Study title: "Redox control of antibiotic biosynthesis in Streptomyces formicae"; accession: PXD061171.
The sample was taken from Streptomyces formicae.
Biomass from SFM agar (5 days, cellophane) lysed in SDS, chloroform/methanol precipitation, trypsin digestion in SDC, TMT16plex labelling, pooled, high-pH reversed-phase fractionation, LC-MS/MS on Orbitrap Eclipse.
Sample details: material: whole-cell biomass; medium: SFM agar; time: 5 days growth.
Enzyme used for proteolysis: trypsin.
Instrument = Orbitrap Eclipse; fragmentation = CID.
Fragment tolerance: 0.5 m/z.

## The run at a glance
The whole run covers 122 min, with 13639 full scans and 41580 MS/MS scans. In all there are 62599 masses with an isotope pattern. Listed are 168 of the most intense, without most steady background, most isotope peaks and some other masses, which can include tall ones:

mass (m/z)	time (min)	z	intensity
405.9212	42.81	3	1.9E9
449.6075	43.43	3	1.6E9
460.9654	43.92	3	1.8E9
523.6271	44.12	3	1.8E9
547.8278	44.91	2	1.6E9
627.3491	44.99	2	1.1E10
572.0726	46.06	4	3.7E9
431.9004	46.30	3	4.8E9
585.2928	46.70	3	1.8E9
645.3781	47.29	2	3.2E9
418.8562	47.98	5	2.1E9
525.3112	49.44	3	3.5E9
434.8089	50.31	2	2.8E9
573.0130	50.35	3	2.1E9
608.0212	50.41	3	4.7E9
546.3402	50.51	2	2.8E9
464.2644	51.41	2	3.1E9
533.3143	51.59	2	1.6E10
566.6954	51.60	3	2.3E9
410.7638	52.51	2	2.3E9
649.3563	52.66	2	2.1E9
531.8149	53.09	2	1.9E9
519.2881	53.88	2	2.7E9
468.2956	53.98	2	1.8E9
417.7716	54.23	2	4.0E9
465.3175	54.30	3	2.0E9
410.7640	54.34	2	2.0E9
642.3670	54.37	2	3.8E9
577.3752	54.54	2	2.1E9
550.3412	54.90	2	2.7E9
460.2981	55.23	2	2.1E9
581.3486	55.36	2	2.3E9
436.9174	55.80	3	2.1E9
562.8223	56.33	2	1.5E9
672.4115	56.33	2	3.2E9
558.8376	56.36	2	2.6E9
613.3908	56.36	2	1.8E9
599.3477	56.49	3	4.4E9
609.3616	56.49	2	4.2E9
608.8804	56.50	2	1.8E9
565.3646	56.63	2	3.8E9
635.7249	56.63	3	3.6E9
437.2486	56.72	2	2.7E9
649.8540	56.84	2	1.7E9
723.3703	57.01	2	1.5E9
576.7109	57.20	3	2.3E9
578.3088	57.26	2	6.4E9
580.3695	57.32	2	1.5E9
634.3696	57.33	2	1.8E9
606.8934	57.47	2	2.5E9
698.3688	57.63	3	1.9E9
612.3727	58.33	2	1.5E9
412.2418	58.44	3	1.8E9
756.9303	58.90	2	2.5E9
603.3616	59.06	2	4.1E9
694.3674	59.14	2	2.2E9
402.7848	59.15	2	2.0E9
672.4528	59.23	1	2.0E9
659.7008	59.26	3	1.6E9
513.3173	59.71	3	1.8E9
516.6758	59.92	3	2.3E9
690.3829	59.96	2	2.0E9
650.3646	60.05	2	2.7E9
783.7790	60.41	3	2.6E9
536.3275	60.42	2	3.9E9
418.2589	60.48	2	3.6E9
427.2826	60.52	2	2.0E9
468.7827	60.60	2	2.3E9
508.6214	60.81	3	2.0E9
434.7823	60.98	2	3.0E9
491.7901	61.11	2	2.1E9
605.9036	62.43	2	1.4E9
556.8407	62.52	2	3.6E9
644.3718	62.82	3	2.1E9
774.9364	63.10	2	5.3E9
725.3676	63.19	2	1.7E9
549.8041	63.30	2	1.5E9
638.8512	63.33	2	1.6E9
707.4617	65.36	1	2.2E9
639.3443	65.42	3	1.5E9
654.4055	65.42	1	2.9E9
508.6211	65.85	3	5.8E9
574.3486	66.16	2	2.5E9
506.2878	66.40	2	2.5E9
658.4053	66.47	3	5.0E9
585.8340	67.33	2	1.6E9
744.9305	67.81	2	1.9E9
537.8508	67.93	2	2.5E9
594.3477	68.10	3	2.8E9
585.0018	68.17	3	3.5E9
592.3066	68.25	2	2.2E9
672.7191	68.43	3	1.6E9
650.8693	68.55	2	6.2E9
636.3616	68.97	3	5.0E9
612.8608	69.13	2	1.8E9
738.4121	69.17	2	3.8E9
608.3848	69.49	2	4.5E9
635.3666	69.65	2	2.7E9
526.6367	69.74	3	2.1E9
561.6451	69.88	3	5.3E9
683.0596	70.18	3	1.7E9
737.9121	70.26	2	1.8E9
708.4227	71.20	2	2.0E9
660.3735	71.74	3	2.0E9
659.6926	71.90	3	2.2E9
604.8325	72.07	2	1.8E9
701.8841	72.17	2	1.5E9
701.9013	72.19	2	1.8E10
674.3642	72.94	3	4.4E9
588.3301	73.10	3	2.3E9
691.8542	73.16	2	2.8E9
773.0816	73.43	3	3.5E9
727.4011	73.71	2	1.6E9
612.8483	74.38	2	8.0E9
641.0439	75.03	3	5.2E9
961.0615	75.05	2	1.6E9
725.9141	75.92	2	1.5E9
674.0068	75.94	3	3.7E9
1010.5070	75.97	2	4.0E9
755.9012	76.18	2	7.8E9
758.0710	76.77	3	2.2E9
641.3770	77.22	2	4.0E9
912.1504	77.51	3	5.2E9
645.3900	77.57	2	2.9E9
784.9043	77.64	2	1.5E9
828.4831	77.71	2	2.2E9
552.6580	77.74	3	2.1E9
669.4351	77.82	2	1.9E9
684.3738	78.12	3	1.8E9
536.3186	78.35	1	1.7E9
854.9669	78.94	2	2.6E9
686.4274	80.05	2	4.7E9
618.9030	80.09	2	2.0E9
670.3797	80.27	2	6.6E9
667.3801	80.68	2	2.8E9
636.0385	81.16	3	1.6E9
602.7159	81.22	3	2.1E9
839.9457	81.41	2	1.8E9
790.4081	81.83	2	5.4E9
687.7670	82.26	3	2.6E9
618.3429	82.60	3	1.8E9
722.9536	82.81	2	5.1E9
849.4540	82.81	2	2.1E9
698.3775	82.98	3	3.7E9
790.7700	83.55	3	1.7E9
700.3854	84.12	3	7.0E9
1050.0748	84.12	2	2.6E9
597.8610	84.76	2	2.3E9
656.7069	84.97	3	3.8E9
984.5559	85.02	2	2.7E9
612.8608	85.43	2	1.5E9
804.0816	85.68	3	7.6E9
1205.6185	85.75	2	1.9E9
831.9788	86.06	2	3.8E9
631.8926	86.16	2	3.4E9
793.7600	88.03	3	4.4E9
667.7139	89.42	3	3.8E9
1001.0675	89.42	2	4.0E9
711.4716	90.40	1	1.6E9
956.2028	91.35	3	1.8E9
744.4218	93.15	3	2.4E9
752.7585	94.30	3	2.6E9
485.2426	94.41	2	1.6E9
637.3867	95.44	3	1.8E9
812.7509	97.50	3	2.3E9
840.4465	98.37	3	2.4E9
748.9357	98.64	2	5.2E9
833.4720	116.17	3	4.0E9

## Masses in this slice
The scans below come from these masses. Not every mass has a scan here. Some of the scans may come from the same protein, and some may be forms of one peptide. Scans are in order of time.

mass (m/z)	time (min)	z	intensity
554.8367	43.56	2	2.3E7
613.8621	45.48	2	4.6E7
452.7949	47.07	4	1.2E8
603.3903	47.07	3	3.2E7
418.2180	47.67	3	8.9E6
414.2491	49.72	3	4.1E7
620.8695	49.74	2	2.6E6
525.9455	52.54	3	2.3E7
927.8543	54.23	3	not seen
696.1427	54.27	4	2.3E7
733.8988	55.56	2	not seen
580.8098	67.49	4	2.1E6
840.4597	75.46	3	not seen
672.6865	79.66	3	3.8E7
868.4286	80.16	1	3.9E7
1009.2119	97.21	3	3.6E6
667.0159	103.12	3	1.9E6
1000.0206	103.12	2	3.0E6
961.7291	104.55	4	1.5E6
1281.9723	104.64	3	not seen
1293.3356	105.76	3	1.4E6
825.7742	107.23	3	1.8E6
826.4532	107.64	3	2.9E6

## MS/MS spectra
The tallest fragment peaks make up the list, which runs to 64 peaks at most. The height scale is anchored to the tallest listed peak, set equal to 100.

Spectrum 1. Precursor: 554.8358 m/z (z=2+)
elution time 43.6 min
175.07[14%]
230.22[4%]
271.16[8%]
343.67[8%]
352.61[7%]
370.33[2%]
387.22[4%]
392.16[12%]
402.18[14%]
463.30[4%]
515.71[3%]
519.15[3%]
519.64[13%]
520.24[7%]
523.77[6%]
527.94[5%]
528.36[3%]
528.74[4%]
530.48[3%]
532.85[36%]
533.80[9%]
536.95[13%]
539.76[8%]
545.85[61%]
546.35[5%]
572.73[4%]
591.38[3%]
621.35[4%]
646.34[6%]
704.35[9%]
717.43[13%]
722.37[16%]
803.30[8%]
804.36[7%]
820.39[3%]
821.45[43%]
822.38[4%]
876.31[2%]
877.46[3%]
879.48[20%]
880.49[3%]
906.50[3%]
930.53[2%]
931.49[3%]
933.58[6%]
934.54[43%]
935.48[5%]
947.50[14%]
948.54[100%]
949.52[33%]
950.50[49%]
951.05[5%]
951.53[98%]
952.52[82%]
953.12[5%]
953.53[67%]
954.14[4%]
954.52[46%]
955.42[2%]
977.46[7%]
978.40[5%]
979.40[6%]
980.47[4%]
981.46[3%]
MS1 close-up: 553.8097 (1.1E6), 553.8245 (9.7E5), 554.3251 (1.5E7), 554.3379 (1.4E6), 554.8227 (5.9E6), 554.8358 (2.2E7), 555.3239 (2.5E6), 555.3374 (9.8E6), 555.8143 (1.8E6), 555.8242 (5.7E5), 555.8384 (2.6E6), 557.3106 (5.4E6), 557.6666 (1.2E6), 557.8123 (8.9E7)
Candidate peptides:
- [TMTpro]-SAGTTVIR - 99%
From: UDP-N-acetylglucosamine 1-carboxyvinyltransferase (KY5_6128c, A0A291QI05)
Explained peaks: [(175.07, "y1"), (387.22, "y3"), (646.34, "y6"), (717.43, "y7"), (392.16, "b1"), (463.30, "b2"), (520.24, "b3"), (621.35, "b4"), (722.37, "b5"), (821.45, "b6"), (934.54, "b7"), (271.16, "y2-NH3"), (704.35, "b5-H2O"), (906.50, "a7"), (545.85, "parent-H2O^2+"), (822.38, "b6 isotope"), (935.48, "b7 isotope")]

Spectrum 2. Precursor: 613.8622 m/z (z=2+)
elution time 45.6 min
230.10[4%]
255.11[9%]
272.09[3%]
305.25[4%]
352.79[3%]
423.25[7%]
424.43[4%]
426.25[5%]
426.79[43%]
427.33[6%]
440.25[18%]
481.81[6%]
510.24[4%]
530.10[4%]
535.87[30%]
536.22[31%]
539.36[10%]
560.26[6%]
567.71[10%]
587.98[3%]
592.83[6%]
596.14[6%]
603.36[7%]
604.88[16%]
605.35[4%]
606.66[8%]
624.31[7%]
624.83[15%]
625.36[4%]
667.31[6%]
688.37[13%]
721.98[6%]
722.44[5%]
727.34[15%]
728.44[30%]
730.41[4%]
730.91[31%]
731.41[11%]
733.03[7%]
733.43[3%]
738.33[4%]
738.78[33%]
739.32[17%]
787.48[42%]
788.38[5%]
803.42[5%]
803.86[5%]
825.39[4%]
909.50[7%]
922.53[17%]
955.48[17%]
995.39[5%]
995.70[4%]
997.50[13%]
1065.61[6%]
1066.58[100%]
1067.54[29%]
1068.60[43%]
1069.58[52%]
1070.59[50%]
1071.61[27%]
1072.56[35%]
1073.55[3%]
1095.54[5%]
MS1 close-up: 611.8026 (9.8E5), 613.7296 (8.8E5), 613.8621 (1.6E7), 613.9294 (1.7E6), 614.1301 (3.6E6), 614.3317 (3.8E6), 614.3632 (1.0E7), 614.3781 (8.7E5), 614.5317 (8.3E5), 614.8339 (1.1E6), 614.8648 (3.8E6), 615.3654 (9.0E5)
Candidate peptides:
- [TMTpro]-PSAQVPAPR - 90%
From: Putative cytochrome P450 (KY5_1426c, A0A291Q4Q3)
Explained peaks: [(272.09, "y2"), (440.25, "y4"), (539.36, "y5"), (667.31, "y6"), (738.33, "y7"), (825.39, "y8"), (560.26, "b3"), (688.37, "b4"), (787.48, "b5"), (955.48, "b7"), (255.11, "y2-NH3"), (423.25, "y4-NH3"), (604.88, "parent-H2O^2+"), (788.38, "b5 isotope")]

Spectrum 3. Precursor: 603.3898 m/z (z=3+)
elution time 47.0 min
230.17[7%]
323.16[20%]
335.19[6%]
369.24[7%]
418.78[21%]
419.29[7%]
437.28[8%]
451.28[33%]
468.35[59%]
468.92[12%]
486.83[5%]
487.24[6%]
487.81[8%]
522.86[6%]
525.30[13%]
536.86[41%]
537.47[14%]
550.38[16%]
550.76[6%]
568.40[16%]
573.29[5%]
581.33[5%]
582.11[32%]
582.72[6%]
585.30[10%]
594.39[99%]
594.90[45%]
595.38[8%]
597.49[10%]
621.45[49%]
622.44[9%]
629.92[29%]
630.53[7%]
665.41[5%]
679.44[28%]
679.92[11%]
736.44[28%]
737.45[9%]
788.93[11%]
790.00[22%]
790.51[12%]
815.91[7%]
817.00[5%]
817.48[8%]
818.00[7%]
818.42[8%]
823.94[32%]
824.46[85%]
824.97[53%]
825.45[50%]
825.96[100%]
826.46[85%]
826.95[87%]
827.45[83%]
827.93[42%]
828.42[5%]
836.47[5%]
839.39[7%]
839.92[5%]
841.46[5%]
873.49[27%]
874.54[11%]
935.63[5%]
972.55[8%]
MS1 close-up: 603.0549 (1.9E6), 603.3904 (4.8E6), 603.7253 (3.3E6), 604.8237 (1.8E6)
Candidate peptides:
- [TMTpro]-K[TMTpro]VVHDAVK[TMTpro] - 99%
From: RNA-binding protein Jag (KY5_4059c, A0A291QC59)
Explained peaks: [(451.28, "y1"), (550.38, "y2"), (621.45, "y3"), (736.44, "y4"), (873.49, "y5"), (437.28, "y5^2+"), (972.55, "y6"), (486.83, "y6^2+"), (836.47, "b2"), (418.78, "b2^2+"), (935.63, "b3"), (468.35, "b3^2+"), (594.39, "b5^2+"), (629.92, "b6^2+"), (679.44, "b7^2+"), (585.30, "b5-H2O^2+"), (597.49, "parent-H2O^3+"), (622.44, "y3 isotope"), (874.54, "y5 isotope")]

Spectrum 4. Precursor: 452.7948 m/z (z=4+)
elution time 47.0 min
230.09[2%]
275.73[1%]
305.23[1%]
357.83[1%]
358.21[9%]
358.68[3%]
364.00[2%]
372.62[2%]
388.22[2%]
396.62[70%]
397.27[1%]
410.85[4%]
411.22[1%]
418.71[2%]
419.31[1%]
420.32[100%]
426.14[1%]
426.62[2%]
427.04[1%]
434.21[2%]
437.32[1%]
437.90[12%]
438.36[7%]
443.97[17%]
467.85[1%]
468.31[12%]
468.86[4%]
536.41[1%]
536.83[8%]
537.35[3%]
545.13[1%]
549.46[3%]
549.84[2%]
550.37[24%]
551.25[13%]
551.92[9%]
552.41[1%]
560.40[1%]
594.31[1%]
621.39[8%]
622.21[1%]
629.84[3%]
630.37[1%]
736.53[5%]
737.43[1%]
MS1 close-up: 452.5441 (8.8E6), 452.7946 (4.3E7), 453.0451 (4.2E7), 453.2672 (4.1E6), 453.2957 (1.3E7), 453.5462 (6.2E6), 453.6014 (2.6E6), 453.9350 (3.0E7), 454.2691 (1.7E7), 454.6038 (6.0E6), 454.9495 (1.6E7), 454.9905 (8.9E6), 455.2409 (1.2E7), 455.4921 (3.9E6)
Same neutral mass as scan 3, at another charge and at about the same time. The peaks in common include that scan's b3^2+, b6^2+, y2, y3 and y4.
Candidate peptides:
- [TMTpro]-K[TMTpro]VVHDAVK[TMTpro] - 99%
From: RNA-binding protein Jag (KY5_4059c, A0A291QC59)
Explained peaks: [(550.37, "y2"), (621.39, "y3"), (736.53, "y4"), (468.31, "b3^2+"), (396.62, "b5^3+"), (629.84, "b6^2+"), (420.32, "b6^3+"), (358.21, "y7^3+ or b4^3+"), (622.21, "y3 isotope")]

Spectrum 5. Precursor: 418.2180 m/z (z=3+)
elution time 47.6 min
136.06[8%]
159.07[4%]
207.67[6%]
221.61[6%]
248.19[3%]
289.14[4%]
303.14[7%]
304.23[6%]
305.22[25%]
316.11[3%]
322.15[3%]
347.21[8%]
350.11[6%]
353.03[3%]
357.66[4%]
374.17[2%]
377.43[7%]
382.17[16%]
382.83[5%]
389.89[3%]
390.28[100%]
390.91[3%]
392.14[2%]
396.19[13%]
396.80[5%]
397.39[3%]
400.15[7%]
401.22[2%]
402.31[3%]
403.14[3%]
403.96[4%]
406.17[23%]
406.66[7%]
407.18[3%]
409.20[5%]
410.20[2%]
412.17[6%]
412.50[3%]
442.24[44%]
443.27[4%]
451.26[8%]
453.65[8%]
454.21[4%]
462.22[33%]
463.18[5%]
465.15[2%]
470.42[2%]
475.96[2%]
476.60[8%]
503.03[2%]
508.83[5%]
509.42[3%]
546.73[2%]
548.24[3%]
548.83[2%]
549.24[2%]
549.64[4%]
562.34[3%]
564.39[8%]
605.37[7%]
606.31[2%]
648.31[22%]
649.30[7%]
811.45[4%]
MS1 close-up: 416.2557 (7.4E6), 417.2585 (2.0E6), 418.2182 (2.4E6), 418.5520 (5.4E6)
Candidate peptides:
- [TMTpro]-HYWDATR - 85%
- none of these - 15%
From: Secreted protein (KY5_5970c, A0A291QHF6)
Explained peaks: [(347.21, "y3"), (462.22, "y4"), (648.31, "y5"), (811.45, "y6"), (406.17, "y6^2+"), (442.24, "b1"), (605.37, "b2"), (396.19, "b3^2+"), (453.65, "b4^2+"), (136.06, "imm(Y)"), (159.07, "imm(W)"), (443.27, "b1 isotope"), (463.18, "y4 isotope"), (606.31, "b2 isotope"), (649.30, "y5 isotope")]

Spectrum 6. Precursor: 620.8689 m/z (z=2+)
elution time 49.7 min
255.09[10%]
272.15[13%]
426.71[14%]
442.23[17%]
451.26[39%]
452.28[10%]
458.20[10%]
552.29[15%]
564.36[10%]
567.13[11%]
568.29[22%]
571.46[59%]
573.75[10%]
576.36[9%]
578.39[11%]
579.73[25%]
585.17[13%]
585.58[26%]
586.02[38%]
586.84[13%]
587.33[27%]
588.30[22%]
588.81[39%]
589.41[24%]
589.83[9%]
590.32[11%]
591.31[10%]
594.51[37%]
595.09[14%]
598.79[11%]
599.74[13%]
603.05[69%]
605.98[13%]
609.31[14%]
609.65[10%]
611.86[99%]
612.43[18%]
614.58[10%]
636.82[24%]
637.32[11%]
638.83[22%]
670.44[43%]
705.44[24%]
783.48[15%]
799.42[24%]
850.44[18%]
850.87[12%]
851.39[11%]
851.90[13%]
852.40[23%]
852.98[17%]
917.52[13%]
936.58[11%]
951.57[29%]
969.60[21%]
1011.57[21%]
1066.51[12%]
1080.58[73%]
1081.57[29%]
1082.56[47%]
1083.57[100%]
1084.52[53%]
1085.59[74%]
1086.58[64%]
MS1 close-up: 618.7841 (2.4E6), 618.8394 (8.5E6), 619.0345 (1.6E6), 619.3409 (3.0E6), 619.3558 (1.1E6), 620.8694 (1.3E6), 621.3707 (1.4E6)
Candidate peptides:
- [TMTpro]-HEVLSVPR - 99%
From: RfbN protein (KY5_8107c, A0A291QNP5)
Explained peaks: [(272.15, "y2"), (458.20, "y4"), (571.46, "y5"), (799.42, "y7"), (442.23, "b1"), (783.48, "b4"), (969.60, "b6"), (1066.51, "b7"), (951.57, "b6-H2O"), (670.44, "y6 or b3"), (611.86, "parent-H2O^2+")]

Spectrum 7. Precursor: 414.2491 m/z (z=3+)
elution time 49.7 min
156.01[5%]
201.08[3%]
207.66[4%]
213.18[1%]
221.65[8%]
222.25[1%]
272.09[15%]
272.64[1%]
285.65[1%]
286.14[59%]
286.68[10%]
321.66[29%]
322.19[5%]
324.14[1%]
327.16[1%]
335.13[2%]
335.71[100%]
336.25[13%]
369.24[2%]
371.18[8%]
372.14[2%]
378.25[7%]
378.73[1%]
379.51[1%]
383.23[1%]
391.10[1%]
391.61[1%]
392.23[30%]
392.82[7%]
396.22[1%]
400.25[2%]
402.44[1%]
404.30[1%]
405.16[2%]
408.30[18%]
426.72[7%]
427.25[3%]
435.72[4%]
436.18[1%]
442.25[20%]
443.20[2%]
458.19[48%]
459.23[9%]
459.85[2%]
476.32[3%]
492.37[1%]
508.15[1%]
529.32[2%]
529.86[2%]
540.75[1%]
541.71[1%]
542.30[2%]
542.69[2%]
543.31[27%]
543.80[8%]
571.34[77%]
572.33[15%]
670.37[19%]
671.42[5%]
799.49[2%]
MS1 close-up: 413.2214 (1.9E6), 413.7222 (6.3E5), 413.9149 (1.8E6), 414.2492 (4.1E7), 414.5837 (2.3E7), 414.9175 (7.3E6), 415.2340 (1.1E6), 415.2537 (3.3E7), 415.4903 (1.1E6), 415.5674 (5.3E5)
The same neutral mass as scan 6, in a different charge state and at about the same time. Recurring here: that scan's b1, y2, y4 and y5.
Candidate peptides:
- [TMTpro]-HEVLSVPR - 98%
From: RfbN protein (KY5_8107c, A0A291QNP5)
Explained peaks: [(272.09, "y2"), (371.18, "y3"), (458.19, "y4"), (571.34, "y5"), (442.25, "b1"), (221.65, "b1^2+"), (392.23, "b4^2+"), (435.72, "b5^2+"), (426.72, "b5-H2O^2+"), (476.32, "b6-H2O^2+"), (543.31, "a2"), (286.14, "y5^2+ or b2^2+"), (335.71, "y6^2+ or b3^2+"), (670.37, "b3 or y6"), (408.30, "parent-H2O^3+"), (372.14, "y3 isotope"), (443.20, "b1 isotope"), (459.23, "y4 isotope"), (572.33, "y5 isotope")]

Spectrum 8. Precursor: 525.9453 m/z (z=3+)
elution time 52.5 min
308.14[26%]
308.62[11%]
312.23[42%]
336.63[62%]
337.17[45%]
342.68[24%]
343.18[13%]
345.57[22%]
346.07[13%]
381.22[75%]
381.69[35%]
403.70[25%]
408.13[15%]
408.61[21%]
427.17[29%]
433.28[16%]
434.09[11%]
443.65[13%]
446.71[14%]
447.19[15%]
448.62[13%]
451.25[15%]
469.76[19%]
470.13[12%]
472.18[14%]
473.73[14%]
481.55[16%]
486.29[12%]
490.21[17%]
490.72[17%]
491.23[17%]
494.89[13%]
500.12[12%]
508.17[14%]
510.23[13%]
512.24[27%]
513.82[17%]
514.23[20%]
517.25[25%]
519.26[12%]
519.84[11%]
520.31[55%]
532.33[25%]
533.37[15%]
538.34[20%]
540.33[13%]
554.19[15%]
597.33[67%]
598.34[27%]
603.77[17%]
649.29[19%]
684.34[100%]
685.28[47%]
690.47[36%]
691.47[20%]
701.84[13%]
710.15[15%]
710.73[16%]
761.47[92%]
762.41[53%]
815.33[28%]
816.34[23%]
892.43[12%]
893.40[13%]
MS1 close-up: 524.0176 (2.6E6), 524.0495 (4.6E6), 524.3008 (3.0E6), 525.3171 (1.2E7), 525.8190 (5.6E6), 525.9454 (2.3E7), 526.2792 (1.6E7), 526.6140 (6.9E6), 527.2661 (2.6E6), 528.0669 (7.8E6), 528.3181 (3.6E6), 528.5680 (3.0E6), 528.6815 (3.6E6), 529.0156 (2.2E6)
Candidate peptides:
- [TMTpro]-GAVTGAMSGIDHR - 99%
From: Putative cytochrome P450 (KY5_1426c, A0A291Q4Q3)
Explained peaks: [(312.23, "y2"), (427.17, "y3"), (540.33, "y4"), (597.33, "y5"), (684.34, "y6"), (342.68, "y6^2+"), (815.33, "y7"), (408.13, "y7^2+"), (443.65, "y8^2+"), (472.18, "y9^2+"), (433.28, "b2"), (532.33, "b3"), (690.47, "b5"), (761.47, "b6"), (381.22, "b6^2+"), (892.43, "b7"), (446.71, "b7^2+"), (520.31, "parent-H2O^3+"), (598.34, "y5 isotope"), (685.28, "y6 isotope"), (691.47, "b5 isotope"), (762.41, "b6 isotope")]

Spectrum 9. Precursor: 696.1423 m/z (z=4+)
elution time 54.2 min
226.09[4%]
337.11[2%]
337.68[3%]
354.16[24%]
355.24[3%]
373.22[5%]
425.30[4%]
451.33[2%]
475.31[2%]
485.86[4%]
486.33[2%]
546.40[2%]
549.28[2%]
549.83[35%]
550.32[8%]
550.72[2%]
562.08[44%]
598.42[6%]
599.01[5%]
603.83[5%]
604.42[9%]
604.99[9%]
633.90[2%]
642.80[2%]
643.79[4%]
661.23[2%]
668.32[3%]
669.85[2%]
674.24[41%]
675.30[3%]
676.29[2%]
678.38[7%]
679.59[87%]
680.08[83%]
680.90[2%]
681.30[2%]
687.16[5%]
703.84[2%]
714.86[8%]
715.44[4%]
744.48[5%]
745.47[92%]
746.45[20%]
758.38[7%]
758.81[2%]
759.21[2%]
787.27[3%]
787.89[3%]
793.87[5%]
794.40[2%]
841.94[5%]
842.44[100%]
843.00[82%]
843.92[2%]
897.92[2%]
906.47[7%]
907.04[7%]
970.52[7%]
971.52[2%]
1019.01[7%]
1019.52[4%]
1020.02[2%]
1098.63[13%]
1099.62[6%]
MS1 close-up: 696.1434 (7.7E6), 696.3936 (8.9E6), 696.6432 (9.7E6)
Candidate peptides:
- [TMTpro]-VAAQAPQQPASAPLAENERPK[TMTpro] - 99%
From: Putative cytochrome P450 (KY5_1426c, A0A291Q4Q3)
Explained peaks: [(451.33, "y1"), (679.59, "y9^2+"), (714.86, "y10^2+"), (758.38, "y11^2+"), (793.87, "y12^2+"), (562.08, "y13^3+"), (906.47, "y14^2+"), (604.99, "y14^3+"), (1019.01, "y16^2+"), (680.08, "y16^3+"), (475.31, "b2"), (745.47, "b5"), (1098.63, "b8"), (549.83, "b8^2+"), (668.32, "b11-H2O^2+"), (842.44, "y13^2+ or b6"), (746.45, "b5 isotope"), (1099.62, "b8 isotope")]

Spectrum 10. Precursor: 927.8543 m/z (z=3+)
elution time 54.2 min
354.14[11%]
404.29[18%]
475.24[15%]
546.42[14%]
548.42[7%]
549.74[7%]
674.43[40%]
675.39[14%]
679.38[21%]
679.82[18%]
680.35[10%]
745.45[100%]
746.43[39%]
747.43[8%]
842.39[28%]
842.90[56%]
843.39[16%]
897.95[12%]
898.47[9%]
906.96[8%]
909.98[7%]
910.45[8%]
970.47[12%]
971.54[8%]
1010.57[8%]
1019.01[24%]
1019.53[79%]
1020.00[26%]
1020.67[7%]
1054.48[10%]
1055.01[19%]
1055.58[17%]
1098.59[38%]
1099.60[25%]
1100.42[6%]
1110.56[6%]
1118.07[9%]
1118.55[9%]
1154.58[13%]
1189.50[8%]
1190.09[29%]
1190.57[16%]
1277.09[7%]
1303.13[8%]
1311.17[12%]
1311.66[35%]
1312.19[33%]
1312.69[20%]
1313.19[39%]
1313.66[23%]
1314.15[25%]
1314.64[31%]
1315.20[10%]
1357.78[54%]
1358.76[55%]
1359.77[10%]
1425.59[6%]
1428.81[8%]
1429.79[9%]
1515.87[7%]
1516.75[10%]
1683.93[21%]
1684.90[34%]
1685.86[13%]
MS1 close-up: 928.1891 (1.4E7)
Same neutral mass as scan 9, in a different charge state and at about the same time. Shared peaks include that scan's b2, b5, b8, b8^2+, y9^2+ and y14^2+.
Candidate peptides:
- [TMTpro]-VAAQAPQQPASAPLAENERPK[TMTpro] - 99%
From: Putative cytochrome P450 (KY5_1426c, A0A291Q4Q3)
Explained peaks: [(548.42, "y2"), (1357.78, "y9"), (679.38, "y9^2+"), (1428.81, "y10"), (1515.87, "y11"), (1683.93, "y13"), (842.90, "y13^2+"), (906.96, "y14^2+"), (1019.53, "y16^2+"), (1055.01, "y17^2+"), (1118.55, "y18^2+"), (1154.58, "y19^2+"), (1190.09, "y20^2+"), (404.29, "b1"), (475.24, "b2"), (546.42, "b3"), (674.43, "b4"), (745.45, "b5"), (1098.59, "b8"), (549.74, "b8^2+"), (1118.07, "b19^2+"), (897.95, "y14-NH3^2+ or y14-H2O^2+"), (970.47, "b7 or y15^2+"), (675.39, "b4 isotope"), (746.43, "b5 isotope"), (1099.60, "b8 isotope"), (1358.76, "y9 isotope")]

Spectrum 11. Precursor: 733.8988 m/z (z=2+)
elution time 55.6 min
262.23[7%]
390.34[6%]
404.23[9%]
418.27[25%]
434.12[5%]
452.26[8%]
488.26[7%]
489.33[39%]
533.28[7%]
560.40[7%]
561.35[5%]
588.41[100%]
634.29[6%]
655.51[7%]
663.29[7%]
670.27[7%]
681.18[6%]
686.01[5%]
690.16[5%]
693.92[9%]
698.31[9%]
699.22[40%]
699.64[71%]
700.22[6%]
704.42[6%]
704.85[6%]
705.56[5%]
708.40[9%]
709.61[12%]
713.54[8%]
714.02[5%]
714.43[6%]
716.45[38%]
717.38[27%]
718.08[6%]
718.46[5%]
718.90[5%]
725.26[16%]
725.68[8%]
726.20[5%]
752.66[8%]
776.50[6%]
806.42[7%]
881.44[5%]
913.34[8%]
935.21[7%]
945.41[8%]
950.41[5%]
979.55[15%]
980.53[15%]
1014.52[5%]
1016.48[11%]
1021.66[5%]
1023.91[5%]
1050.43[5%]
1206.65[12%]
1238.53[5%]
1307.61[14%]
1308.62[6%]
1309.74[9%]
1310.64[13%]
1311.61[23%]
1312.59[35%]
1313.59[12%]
Candidate peptides:
- [TMTpro]-FASAAQVPESR - 45%
- none of these - 55%
From: Hydrolase, alpha/beta fold family (KY5_6285c, A0A291QIM4), if the peptide is right
Explained peaks: [(262.23, "y2"), (488.26, "y4"), (452.26, "b1"), (979.55, "b7"), (698.31, "y6-NH3"), (663.29, "b4-H2O")]

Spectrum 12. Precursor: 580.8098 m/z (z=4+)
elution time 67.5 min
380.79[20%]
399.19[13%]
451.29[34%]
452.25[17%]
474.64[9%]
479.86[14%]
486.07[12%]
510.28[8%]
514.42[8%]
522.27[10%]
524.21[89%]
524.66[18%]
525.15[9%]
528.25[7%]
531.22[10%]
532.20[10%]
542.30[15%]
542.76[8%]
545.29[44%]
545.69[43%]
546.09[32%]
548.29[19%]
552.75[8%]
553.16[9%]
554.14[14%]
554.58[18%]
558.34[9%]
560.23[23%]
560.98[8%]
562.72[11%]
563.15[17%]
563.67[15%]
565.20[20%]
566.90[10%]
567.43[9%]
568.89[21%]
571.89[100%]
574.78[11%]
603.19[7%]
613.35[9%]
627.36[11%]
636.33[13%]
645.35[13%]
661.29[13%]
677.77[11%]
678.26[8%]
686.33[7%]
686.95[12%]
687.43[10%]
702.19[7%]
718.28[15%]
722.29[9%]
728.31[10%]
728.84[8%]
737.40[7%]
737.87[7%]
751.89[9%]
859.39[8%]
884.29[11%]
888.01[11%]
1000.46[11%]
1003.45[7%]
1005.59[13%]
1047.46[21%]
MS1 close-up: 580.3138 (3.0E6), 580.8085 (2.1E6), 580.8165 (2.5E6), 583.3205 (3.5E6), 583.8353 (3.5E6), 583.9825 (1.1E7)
Candidate peptides: none found

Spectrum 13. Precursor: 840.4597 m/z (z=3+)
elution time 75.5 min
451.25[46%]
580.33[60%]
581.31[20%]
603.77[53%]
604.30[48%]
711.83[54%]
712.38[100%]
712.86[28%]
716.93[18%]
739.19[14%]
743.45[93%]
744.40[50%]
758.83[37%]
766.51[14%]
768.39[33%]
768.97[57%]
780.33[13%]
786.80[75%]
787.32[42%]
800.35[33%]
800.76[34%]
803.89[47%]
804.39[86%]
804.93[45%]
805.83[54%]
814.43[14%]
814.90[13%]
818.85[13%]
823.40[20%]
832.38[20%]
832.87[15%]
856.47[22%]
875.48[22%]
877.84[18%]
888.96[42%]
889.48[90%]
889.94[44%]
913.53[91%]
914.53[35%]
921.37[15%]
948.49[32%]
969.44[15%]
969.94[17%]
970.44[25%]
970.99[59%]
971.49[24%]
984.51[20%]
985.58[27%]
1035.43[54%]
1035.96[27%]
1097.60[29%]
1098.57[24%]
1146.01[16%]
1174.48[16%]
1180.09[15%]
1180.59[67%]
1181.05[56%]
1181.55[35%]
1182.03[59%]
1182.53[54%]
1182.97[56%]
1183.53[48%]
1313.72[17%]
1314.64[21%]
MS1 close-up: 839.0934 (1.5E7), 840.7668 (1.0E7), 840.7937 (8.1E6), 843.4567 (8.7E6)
Candidate peptides:
- [TMTpro]-RLYGPEADTDLAGLYEK[TMTpro] - 99%
From: Putative cytochrome P450 (KY5_1426c, A0A291Q4Q3)
Explained peaks: [(451.25, "y1"), (580.33, "y2"), (743.45, "y3"), (856.47, "y4"), (913.53, "y5"), (984.51, "y6"), (1097.60, "y7"), (1313.72, "y9"), (814.90, "y12^2+"), (603.77, "b8^2+"), (711.83, "b10^2+"), (768.39, "b11^2+"), (804.39, "b12^2+"), (832.38, "b13^2+"), (889.48, "b14^2+"), (970.99, "b15^2+"), (1035.43, "b16^2+"), (823.40, "b13-H2O^2+"), (766.51, "a4"), (581.31, "y2 isotope"), (744.40, "y3 isotope"), (914.53, "y5 isotope"), (1098.57, "y7 isotope")]

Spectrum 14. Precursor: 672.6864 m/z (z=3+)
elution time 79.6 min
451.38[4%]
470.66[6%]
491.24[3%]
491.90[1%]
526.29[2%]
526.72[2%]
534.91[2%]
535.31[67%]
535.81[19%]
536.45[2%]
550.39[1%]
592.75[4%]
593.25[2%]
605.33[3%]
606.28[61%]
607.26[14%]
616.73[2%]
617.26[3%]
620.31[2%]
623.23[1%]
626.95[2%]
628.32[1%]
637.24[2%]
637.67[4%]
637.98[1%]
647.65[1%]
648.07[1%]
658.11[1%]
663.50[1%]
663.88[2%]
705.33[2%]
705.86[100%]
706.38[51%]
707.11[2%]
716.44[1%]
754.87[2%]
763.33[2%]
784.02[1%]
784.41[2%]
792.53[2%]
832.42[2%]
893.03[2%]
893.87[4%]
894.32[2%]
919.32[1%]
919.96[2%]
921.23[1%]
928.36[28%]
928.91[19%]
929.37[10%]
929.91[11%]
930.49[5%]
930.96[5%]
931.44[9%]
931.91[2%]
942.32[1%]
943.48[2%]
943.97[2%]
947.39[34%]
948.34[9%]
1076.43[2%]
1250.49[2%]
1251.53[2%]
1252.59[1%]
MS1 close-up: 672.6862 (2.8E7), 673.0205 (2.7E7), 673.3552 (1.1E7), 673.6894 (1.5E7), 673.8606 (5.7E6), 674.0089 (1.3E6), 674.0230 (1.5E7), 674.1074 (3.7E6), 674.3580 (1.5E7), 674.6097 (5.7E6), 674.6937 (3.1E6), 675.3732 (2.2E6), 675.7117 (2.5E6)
Candidate peptides:
- [TMTpro]-WDPEDERFWK[TMTpro] - 99%
From: Nitrate/nitrite transporter (KY5_3115c, A0A291Q9I2)
Explained peaks: [(451.38, "y1"), (637.24, "y2"), (784.41, "y3"), (535.31, "y5^2+"), (592.75, "y6^2+"), (705.86, "y8^2+"), (763.33, "y9^2+"), (491.24, "b1"), (606.28, "b2"), (832.42, "b4"), (947.39, "b5"), (1076.43, "b6"), (617.26, "b7^2+"), (526.29, "y5-H2O^2+"), (607.26, "b2 isotope"), (948.34, "b5 isotope")]

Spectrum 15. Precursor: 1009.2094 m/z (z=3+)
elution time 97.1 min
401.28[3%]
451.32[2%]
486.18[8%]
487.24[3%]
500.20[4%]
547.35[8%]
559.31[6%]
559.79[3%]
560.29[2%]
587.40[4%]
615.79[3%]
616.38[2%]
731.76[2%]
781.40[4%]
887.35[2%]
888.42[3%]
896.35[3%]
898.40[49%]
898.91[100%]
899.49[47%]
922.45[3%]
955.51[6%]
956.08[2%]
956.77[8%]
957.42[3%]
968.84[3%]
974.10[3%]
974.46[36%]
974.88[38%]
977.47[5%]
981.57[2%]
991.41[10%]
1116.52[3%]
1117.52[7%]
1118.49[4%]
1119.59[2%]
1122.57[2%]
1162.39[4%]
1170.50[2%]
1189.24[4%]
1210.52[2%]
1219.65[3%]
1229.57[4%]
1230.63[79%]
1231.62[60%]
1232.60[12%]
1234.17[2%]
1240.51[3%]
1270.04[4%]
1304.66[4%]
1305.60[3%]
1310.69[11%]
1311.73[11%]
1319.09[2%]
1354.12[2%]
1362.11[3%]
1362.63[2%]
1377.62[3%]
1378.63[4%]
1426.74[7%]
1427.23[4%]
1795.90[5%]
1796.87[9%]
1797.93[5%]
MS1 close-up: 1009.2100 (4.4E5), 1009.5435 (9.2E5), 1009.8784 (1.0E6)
Candidate peptides:
- [TMTpro]-EIPGTEDALPPYQGPAEANALSVLIR - 90%
From: Uncharacterized protein (KY5_1505c, A0A291Q4U5)
Explained peaks: [(401.28, "y3"), (500.20, "y4"), (587.40, "y5"), (1310.69, "y13"), (1795.90, "y17"), (898.91, "y17^2+"), (547.35, "b2"), (1117.52, "b8"), (1230.63, "b9"), (616.38, "a3"), (1118.49, "b8 isotope"), (1231.62, "b9 isotope")]

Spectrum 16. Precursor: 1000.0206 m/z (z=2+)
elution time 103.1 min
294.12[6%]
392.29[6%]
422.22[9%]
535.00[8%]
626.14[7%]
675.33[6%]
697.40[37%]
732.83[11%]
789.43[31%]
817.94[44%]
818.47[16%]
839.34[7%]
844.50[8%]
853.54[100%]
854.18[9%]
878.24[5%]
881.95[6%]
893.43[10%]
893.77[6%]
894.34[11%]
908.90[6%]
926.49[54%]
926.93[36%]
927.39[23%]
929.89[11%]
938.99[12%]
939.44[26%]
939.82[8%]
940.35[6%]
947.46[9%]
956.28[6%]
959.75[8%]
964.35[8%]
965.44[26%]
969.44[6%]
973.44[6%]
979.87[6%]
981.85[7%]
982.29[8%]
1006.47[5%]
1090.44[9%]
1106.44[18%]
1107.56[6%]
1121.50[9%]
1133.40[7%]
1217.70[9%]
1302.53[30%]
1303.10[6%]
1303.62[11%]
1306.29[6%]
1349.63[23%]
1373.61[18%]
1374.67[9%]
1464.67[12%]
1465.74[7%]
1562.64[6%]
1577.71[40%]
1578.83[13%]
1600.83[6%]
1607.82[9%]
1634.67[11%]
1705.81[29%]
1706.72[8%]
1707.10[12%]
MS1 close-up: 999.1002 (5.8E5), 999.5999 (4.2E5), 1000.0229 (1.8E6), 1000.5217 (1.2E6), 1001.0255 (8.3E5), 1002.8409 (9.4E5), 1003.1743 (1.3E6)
Candidate peptides:
- [TMTpro]-SAYAPVLDDLDLGAFQ - 99%
From: Hydrolase, alpha/beta fold family (KY5_6285c, A0A291QIM4)
Explained peaks: [(294.12, "y2"), (422.22, "y4"), (878.24, "y8"), (1106.44, "y10"), (1302.53, "y12"), (1373.61, "y13"), (1607.82, "y15"), (392.29, "b1"), (626.14, "b3"), (697.40, "b4"), (893.43, "b6"), (1006.47, "b7"), (1121.50, "b8"), (1349.63, "b10"), (1464.67, "b11"), (1577.71, "b12"), (1634.67, "b13"), (1705.81, "b14"), (1107.56, "y10 isotope"), (1374.67, "y13 isotope"), (1465.74, "b11 isotope"), (1578.83, "b12 isotope"), (1706.72, "b14 isotope")]

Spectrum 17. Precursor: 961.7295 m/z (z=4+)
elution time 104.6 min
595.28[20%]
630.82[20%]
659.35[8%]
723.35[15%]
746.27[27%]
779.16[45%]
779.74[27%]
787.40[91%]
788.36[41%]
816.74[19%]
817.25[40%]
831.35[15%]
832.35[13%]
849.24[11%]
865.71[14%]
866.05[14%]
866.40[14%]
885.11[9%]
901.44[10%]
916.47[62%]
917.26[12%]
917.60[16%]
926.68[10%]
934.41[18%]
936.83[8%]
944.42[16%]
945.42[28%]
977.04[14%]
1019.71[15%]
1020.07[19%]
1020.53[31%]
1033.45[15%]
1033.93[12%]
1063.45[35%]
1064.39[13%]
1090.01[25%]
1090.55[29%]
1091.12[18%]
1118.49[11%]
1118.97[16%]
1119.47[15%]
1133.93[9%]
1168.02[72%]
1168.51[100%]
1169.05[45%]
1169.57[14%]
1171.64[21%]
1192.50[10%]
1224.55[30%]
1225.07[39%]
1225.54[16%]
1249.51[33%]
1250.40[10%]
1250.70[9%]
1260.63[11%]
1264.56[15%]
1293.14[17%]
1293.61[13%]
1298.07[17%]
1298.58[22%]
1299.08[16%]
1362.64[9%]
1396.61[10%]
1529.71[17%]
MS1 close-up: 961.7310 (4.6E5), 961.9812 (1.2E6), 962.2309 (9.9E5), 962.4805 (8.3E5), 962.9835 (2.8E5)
Candidate peptides:
- [TMTpro]-VADLDAEGGGAGPADTVHGALGVLFGEFEPDEIASR - 90%
From: Uncharacterized protein (KY5_1505c, A0A291Q4U5)
Explained peaks: [(787.40, "y7"), (916.47, "y8"), (1063.45, "y9"), (1192.50, "y10"), (1249.51, "y11"), (1396.61, "y12"), (1264.56, "y24^2+"), (1260.63, "b11"), (1033.45, "b20^2+"), (1090.01, "b21^2+"), (1118.49, "b22^2+"), (1168.51, "b23^2+"), (1225.07, "b24^2+"), (1298.58, "b25^2+"), (1529.71, "b29^2+"), (788.36, "y7 isotope"), (1064.39, "y9 isotope"), (1250.40, "y11 isotope")]

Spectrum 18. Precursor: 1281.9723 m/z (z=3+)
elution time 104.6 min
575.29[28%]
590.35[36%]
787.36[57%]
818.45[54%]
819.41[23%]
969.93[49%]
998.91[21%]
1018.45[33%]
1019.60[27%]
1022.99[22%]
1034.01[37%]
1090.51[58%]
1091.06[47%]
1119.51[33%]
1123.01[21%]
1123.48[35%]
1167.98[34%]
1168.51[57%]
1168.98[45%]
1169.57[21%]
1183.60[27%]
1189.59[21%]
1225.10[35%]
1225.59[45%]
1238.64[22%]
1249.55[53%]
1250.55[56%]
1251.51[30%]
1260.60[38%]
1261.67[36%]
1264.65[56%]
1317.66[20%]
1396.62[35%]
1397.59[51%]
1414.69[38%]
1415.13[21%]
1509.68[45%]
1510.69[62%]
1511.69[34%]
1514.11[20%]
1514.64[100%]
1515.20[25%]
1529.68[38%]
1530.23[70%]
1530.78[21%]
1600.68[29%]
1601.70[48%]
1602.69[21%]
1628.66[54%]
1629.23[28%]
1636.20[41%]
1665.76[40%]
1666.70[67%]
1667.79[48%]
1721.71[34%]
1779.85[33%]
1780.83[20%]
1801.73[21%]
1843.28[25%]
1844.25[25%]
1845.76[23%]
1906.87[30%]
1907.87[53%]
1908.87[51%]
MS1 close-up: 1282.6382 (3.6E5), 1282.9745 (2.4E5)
The same neutral mass as scan 17, at another charge and at about the same time. Shared peaks include that scan's b11, b21^2+, b23^2+, b24^2+, b29^2+, y7, y11 and y12.
Candidate peptides:
- [TMTpro]-VADLDAEGGGAGPADTVHGALGVLFGEFEPDEIASR - 90%
From: Uncharacterized protein (KY5_1505c, A0A291Q4U5)
Explained peaks: [(575.29, "y5"), (787.36, "y7"), (1249.55, "y11"), (1396.62, "y12"), (1509.68, "y13"), (1665.76, "y15"), (1906.87, "y18"), (1022.99, "y19^2+"), (1123.01, "y21^2+"), (1514.11, "y31^2+"), (590.35, "b3"), (818.45, "b5"), (1018.45, "b7"), (1189.59, "b10"), (1260.60, "b11"), (1317.66, "b12"), (1414.69, "b13"), (1600.68, "b15"), (969.93, "b18^2+"), (1034.01, "b20^2+"), (1090.51, "b21^2+"), (1168.51, "b23^2+"), (1225.10, "b24^2+"), (1529.68, "b29^2+"), (819.41, "b5 isotope"), (1261.67, "b11 isotope")]

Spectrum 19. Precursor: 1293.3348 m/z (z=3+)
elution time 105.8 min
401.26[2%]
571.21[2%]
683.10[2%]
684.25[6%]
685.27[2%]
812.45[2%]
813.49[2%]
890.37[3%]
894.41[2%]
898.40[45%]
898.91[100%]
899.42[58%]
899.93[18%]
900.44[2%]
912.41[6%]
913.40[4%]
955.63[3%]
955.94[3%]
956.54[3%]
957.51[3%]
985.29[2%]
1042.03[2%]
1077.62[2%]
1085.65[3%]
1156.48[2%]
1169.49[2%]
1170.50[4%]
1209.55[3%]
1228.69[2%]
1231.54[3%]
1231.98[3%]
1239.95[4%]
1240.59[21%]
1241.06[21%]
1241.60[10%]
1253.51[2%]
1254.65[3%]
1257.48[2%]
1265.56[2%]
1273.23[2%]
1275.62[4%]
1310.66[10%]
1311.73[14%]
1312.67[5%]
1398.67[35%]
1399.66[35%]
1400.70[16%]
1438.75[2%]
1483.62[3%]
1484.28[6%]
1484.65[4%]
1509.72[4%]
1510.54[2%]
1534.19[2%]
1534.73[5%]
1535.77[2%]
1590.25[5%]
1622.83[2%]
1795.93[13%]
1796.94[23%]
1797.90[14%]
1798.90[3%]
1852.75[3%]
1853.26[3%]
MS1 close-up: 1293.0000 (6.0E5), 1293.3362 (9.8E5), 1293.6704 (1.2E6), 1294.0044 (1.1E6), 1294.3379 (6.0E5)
Candidate peptides:
- [TMTpro]-YDEVTPFEIPGTEDALPPYQGPAEANALSVLIR via the M+1 peak - 80%
- [TMTpro]-YDEVTPFEIPGTEDALPPYQGPAEAN[Deamidated]ALSVLIR - 5%
- none of these - 15%
Either deamidation, or the instrument picked a heavier isotope.
From: Uncharacterized protein (KY5_1505c, A0A291Q4U5)
Explained peaks (first sequence): [(401.26, "y3"), (956.54, "y9"), (1085.65, "y10"), (1253.51, "y12"), (1310.66, "y13"), (1438.75, "y14"), (1795.93, "y17"), (898.91, "y17^2+"), (1240.59, "y24^2+"), (912.41, "b5"), (1398.67, "b9"), (1534.73, "b11-H2O"), (684.25, "a3"), (913.40, "b5 isotope"), (1399.66, "b9 isotope"), (1535.77, "b11-H2O isotope")]

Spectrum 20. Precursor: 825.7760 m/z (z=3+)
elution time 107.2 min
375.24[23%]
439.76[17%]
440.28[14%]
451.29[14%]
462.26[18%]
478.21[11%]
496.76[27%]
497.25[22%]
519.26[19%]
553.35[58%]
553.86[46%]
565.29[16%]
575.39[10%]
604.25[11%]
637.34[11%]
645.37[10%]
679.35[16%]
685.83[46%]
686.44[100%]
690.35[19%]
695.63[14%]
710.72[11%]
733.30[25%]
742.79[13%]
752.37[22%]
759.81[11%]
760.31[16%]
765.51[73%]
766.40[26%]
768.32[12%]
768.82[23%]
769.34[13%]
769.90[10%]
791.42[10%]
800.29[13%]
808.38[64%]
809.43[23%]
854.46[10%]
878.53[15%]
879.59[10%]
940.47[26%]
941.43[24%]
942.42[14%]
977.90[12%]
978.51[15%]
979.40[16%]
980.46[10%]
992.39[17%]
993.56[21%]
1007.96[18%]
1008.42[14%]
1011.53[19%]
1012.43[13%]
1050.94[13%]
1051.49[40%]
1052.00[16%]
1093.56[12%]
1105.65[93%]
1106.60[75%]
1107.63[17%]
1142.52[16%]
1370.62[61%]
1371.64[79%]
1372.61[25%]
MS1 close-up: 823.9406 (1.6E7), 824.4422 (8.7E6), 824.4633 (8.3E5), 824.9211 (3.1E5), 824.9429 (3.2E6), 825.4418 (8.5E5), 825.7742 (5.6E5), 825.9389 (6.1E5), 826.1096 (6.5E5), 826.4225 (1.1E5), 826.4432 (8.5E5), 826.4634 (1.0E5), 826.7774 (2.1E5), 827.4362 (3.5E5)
Candidate peptides:
- [TMTpro]-FIAELNLPDFASYDLSSLR - 99%
From: Acetoacetyl-CoA synthetase / Long-chain-fatty-acid--CoA ligase (KY5_6528, A0A291QJ60)
Explained peaks: [(375.24, "y3"), (462.26, "y4"), (575.39, "y5"), (690.35, "y6"), (940.47, "y8"), (1011.53, "y9"), (637.34, "y11^2+"), (1370.62, "y12"), (685.83, "y12^2+"), (565.29, "b2"), (765.51, "b4"), (878.53, "b5"), (1105.65, "b7"), (553.35, "b7^2+"), (768.32, "b11^2+"), (1051.49, "b16^2+"), (766.40, "b4 isotope"), (879.59, "b5 isotope"), (1106.60, "b7 isotope")]

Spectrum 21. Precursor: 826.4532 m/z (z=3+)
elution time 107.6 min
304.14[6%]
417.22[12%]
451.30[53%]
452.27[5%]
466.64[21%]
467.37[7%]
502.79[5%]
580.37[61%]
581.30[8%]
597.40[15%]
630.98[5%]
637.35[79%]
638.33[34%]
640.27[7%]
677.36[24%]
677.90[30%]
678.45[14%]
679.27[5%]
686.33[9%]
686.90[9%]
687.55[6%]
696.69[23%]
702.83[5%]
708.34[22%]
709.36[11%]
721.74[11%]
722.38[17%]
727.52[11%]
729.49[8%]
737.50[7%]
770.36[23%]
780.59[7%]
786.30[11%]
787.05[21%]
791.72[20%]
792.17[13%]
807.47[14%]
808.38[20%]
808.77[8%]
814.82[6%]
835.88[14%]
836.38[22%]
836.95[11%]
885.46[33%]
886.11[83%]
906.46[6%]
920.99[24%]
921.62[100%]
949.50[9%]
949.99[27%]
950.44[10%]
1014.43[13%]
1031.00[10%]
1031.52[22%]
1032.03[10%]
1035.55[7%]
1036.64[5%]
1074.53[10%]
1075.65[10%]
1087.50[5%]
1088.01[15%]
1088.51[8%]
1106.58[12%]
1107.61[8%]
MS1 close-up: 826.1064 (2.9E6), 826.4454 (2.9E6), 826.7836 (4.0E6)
Candidate peptides:
- [TMTpro]-ILVVDDDPTVAEVVAGYLER - 99%
From: Putative response regulator (KY5_2830c, A0A291Q8G8)
Explained peaks: [(304.14, "y2"), (417.22, "y3"), (580.37, "y4"), (637.35, "y5"), (708.34, "y6"), (807.47, "y7"), (906.46, "y8"), (1035.55, "y9"), (1106.58, "y10"), (729.49, "b4"), (1074.53, "b7"), (686.33, "b10^2+"), (722.38, "b11^2+"), (836.38, "b13^2+"), (885.46, "b14^2+"), (920.99, "b15^2+"), (949.99, "b16^2+"), (1031.52, "b17^2+"), (1088.01, "b18^2+"), (1088.51, "y10-H2O"), (677.36, "b10-H2O^2+"), (581.30, "y4 isotope"), (638.33, "y5 isotope"), (709.36, "y6 isotope"), (1036.64, "y9 isotope"), (1107.61, "y10 isotope")]

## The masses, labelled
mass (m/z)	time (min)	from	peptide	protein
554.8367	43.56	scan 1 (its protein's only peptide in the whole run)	[TMTpro]-SAGTTVIR	UDP-N-acetylglucosamine 1-carboxyvinyltransferase (A0A291QI05) (rests on one peptide)
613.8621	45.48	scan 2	[TMTpro]-PSAQVPAPR	Putative cytochrome P450 (A0A291Q4Q3)
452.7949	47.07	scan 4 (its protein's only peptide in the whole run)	[TMTpro]-K[TMTpro]VVHDAVK[TMTpro]	RNA-binding protein Jag (A0A291QC59) (rests on one peptide)
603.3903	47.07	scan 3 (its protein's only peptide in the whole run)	[TMTpro]-K[TMTpro]VVHDAVK[TMTpro]	RNA-binding protein Jag (A0A291QC59) (rests on one peptide)
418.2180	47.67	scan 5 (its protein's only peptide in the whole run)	[TMTpro]-HYWDATR	Secreted protein (A0A291QHF6) (rests on one peptide)
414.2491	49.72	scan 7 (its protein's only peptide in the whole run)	[TMTpro]-HEVLSVPR	RfbN protein (A0A291QNP5) (rests on one peptide)
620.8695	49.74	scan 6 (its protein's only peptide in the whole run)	[TMTpro]-HEVLSVPR	RfbN protein (A0A291QNP5) (rests on one peptide)
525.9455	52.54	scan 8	[TMTpro]-GAVTGAMSGIDHR	Putative cytochrome P450 (A0A291Q4Q3)
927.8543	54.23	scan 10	[TMTpro]-VAAQAPQQPASAPLAENERPK[TMTpro]	Putative cytochrome P450 (A0A291Q4Q3)
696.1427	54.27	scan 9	[TMTpro]-VAAQAPQQPASAPLAENERPK[TMTpro]	Putative cytochrome P450 (A0A291Q4Q3)
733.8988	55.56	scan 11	[TMTpro]-FASAAQVPESR (only a guess)	Hydrolase, alpha/beta fold family (A0A291QIM4), if the peptide is right
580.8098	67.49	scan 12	unlabelled	-
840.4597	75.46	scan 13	[TMTpro]-RLYGPEADTDLAGLYEK[TMTpro]	Putative cytochrome P450 (A0A291Q4Q3)
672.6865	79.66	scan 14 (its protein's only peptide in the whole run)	[TMTpro]-WDPEDERFWK[TMTpro]	Nitrate/nitrite transporter (A0A291Q9I2) (rests on one peptide)
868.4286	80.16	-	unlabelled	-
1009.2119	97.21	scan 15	[TMTpro]-EIPGTEDALPPYQGPAEANALSVLIR	Uncharacterized protein (A0A291Q4U5)
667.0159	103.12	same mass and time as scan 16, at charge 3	[TMTpro]-SAYAPVLDDLDLGAFQ	Hydrolase, alpha/beta fold family (A0A291QIM4)
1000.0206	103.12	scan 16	[TMTpro]-SAYAPVLDDLDLGAFQ	Hydrolase, alpha/beta fold family (A0A291QIM4)
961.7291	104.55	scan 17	[TMTpro]-VADLDAEGGGAGPADTVHGALGVLFGEFEPDEIASR	Uncharacterized protein (A0A291Q4U5)
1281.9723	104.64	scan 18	[TMTpro]-VADLDAEGGGAGPADTVHGALGVLFGEFEPDEIASR	Uncharacterized protein (A0A291Q4U5)
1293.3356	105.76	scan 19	[TMTpro]-YDEVTPFEIPGTEDALPPYQGPAEANALSVLIR via the M+1 peak (uncertain)	Uncharacterized protein (A0A291Q4U5)
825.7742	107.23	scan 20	[TMTpro]-FIAELNLPDFASYDLSSLR	Acetoacetyl-CoA synthetase / Long-chain-fatty-acid--CoA ligase (A0A291QJ60)
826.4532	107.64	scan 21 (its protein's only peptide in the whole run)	[TMTpro]-ILVVDDDPTVAEVVAGYLER	Putative response regulator (A0A291Q8G8) (rests on one peptide)

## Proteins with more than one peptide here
- Scans 2, 8, 9, 10 and 13: 4 peptides of Putative cytochrome P450 (KY5_1426c, A0A291Q4Q3). These scans cover residues 33-49, 131-143, 433-441 and 458-478 of its 491 residues.
- Scans 15, 17, 18 and 19: 3 peptides of Uncharacterized protein (KY5_1505c, A0A291Q4U5). These scans cover residues 63-95 and 113-148 of its 252 residues.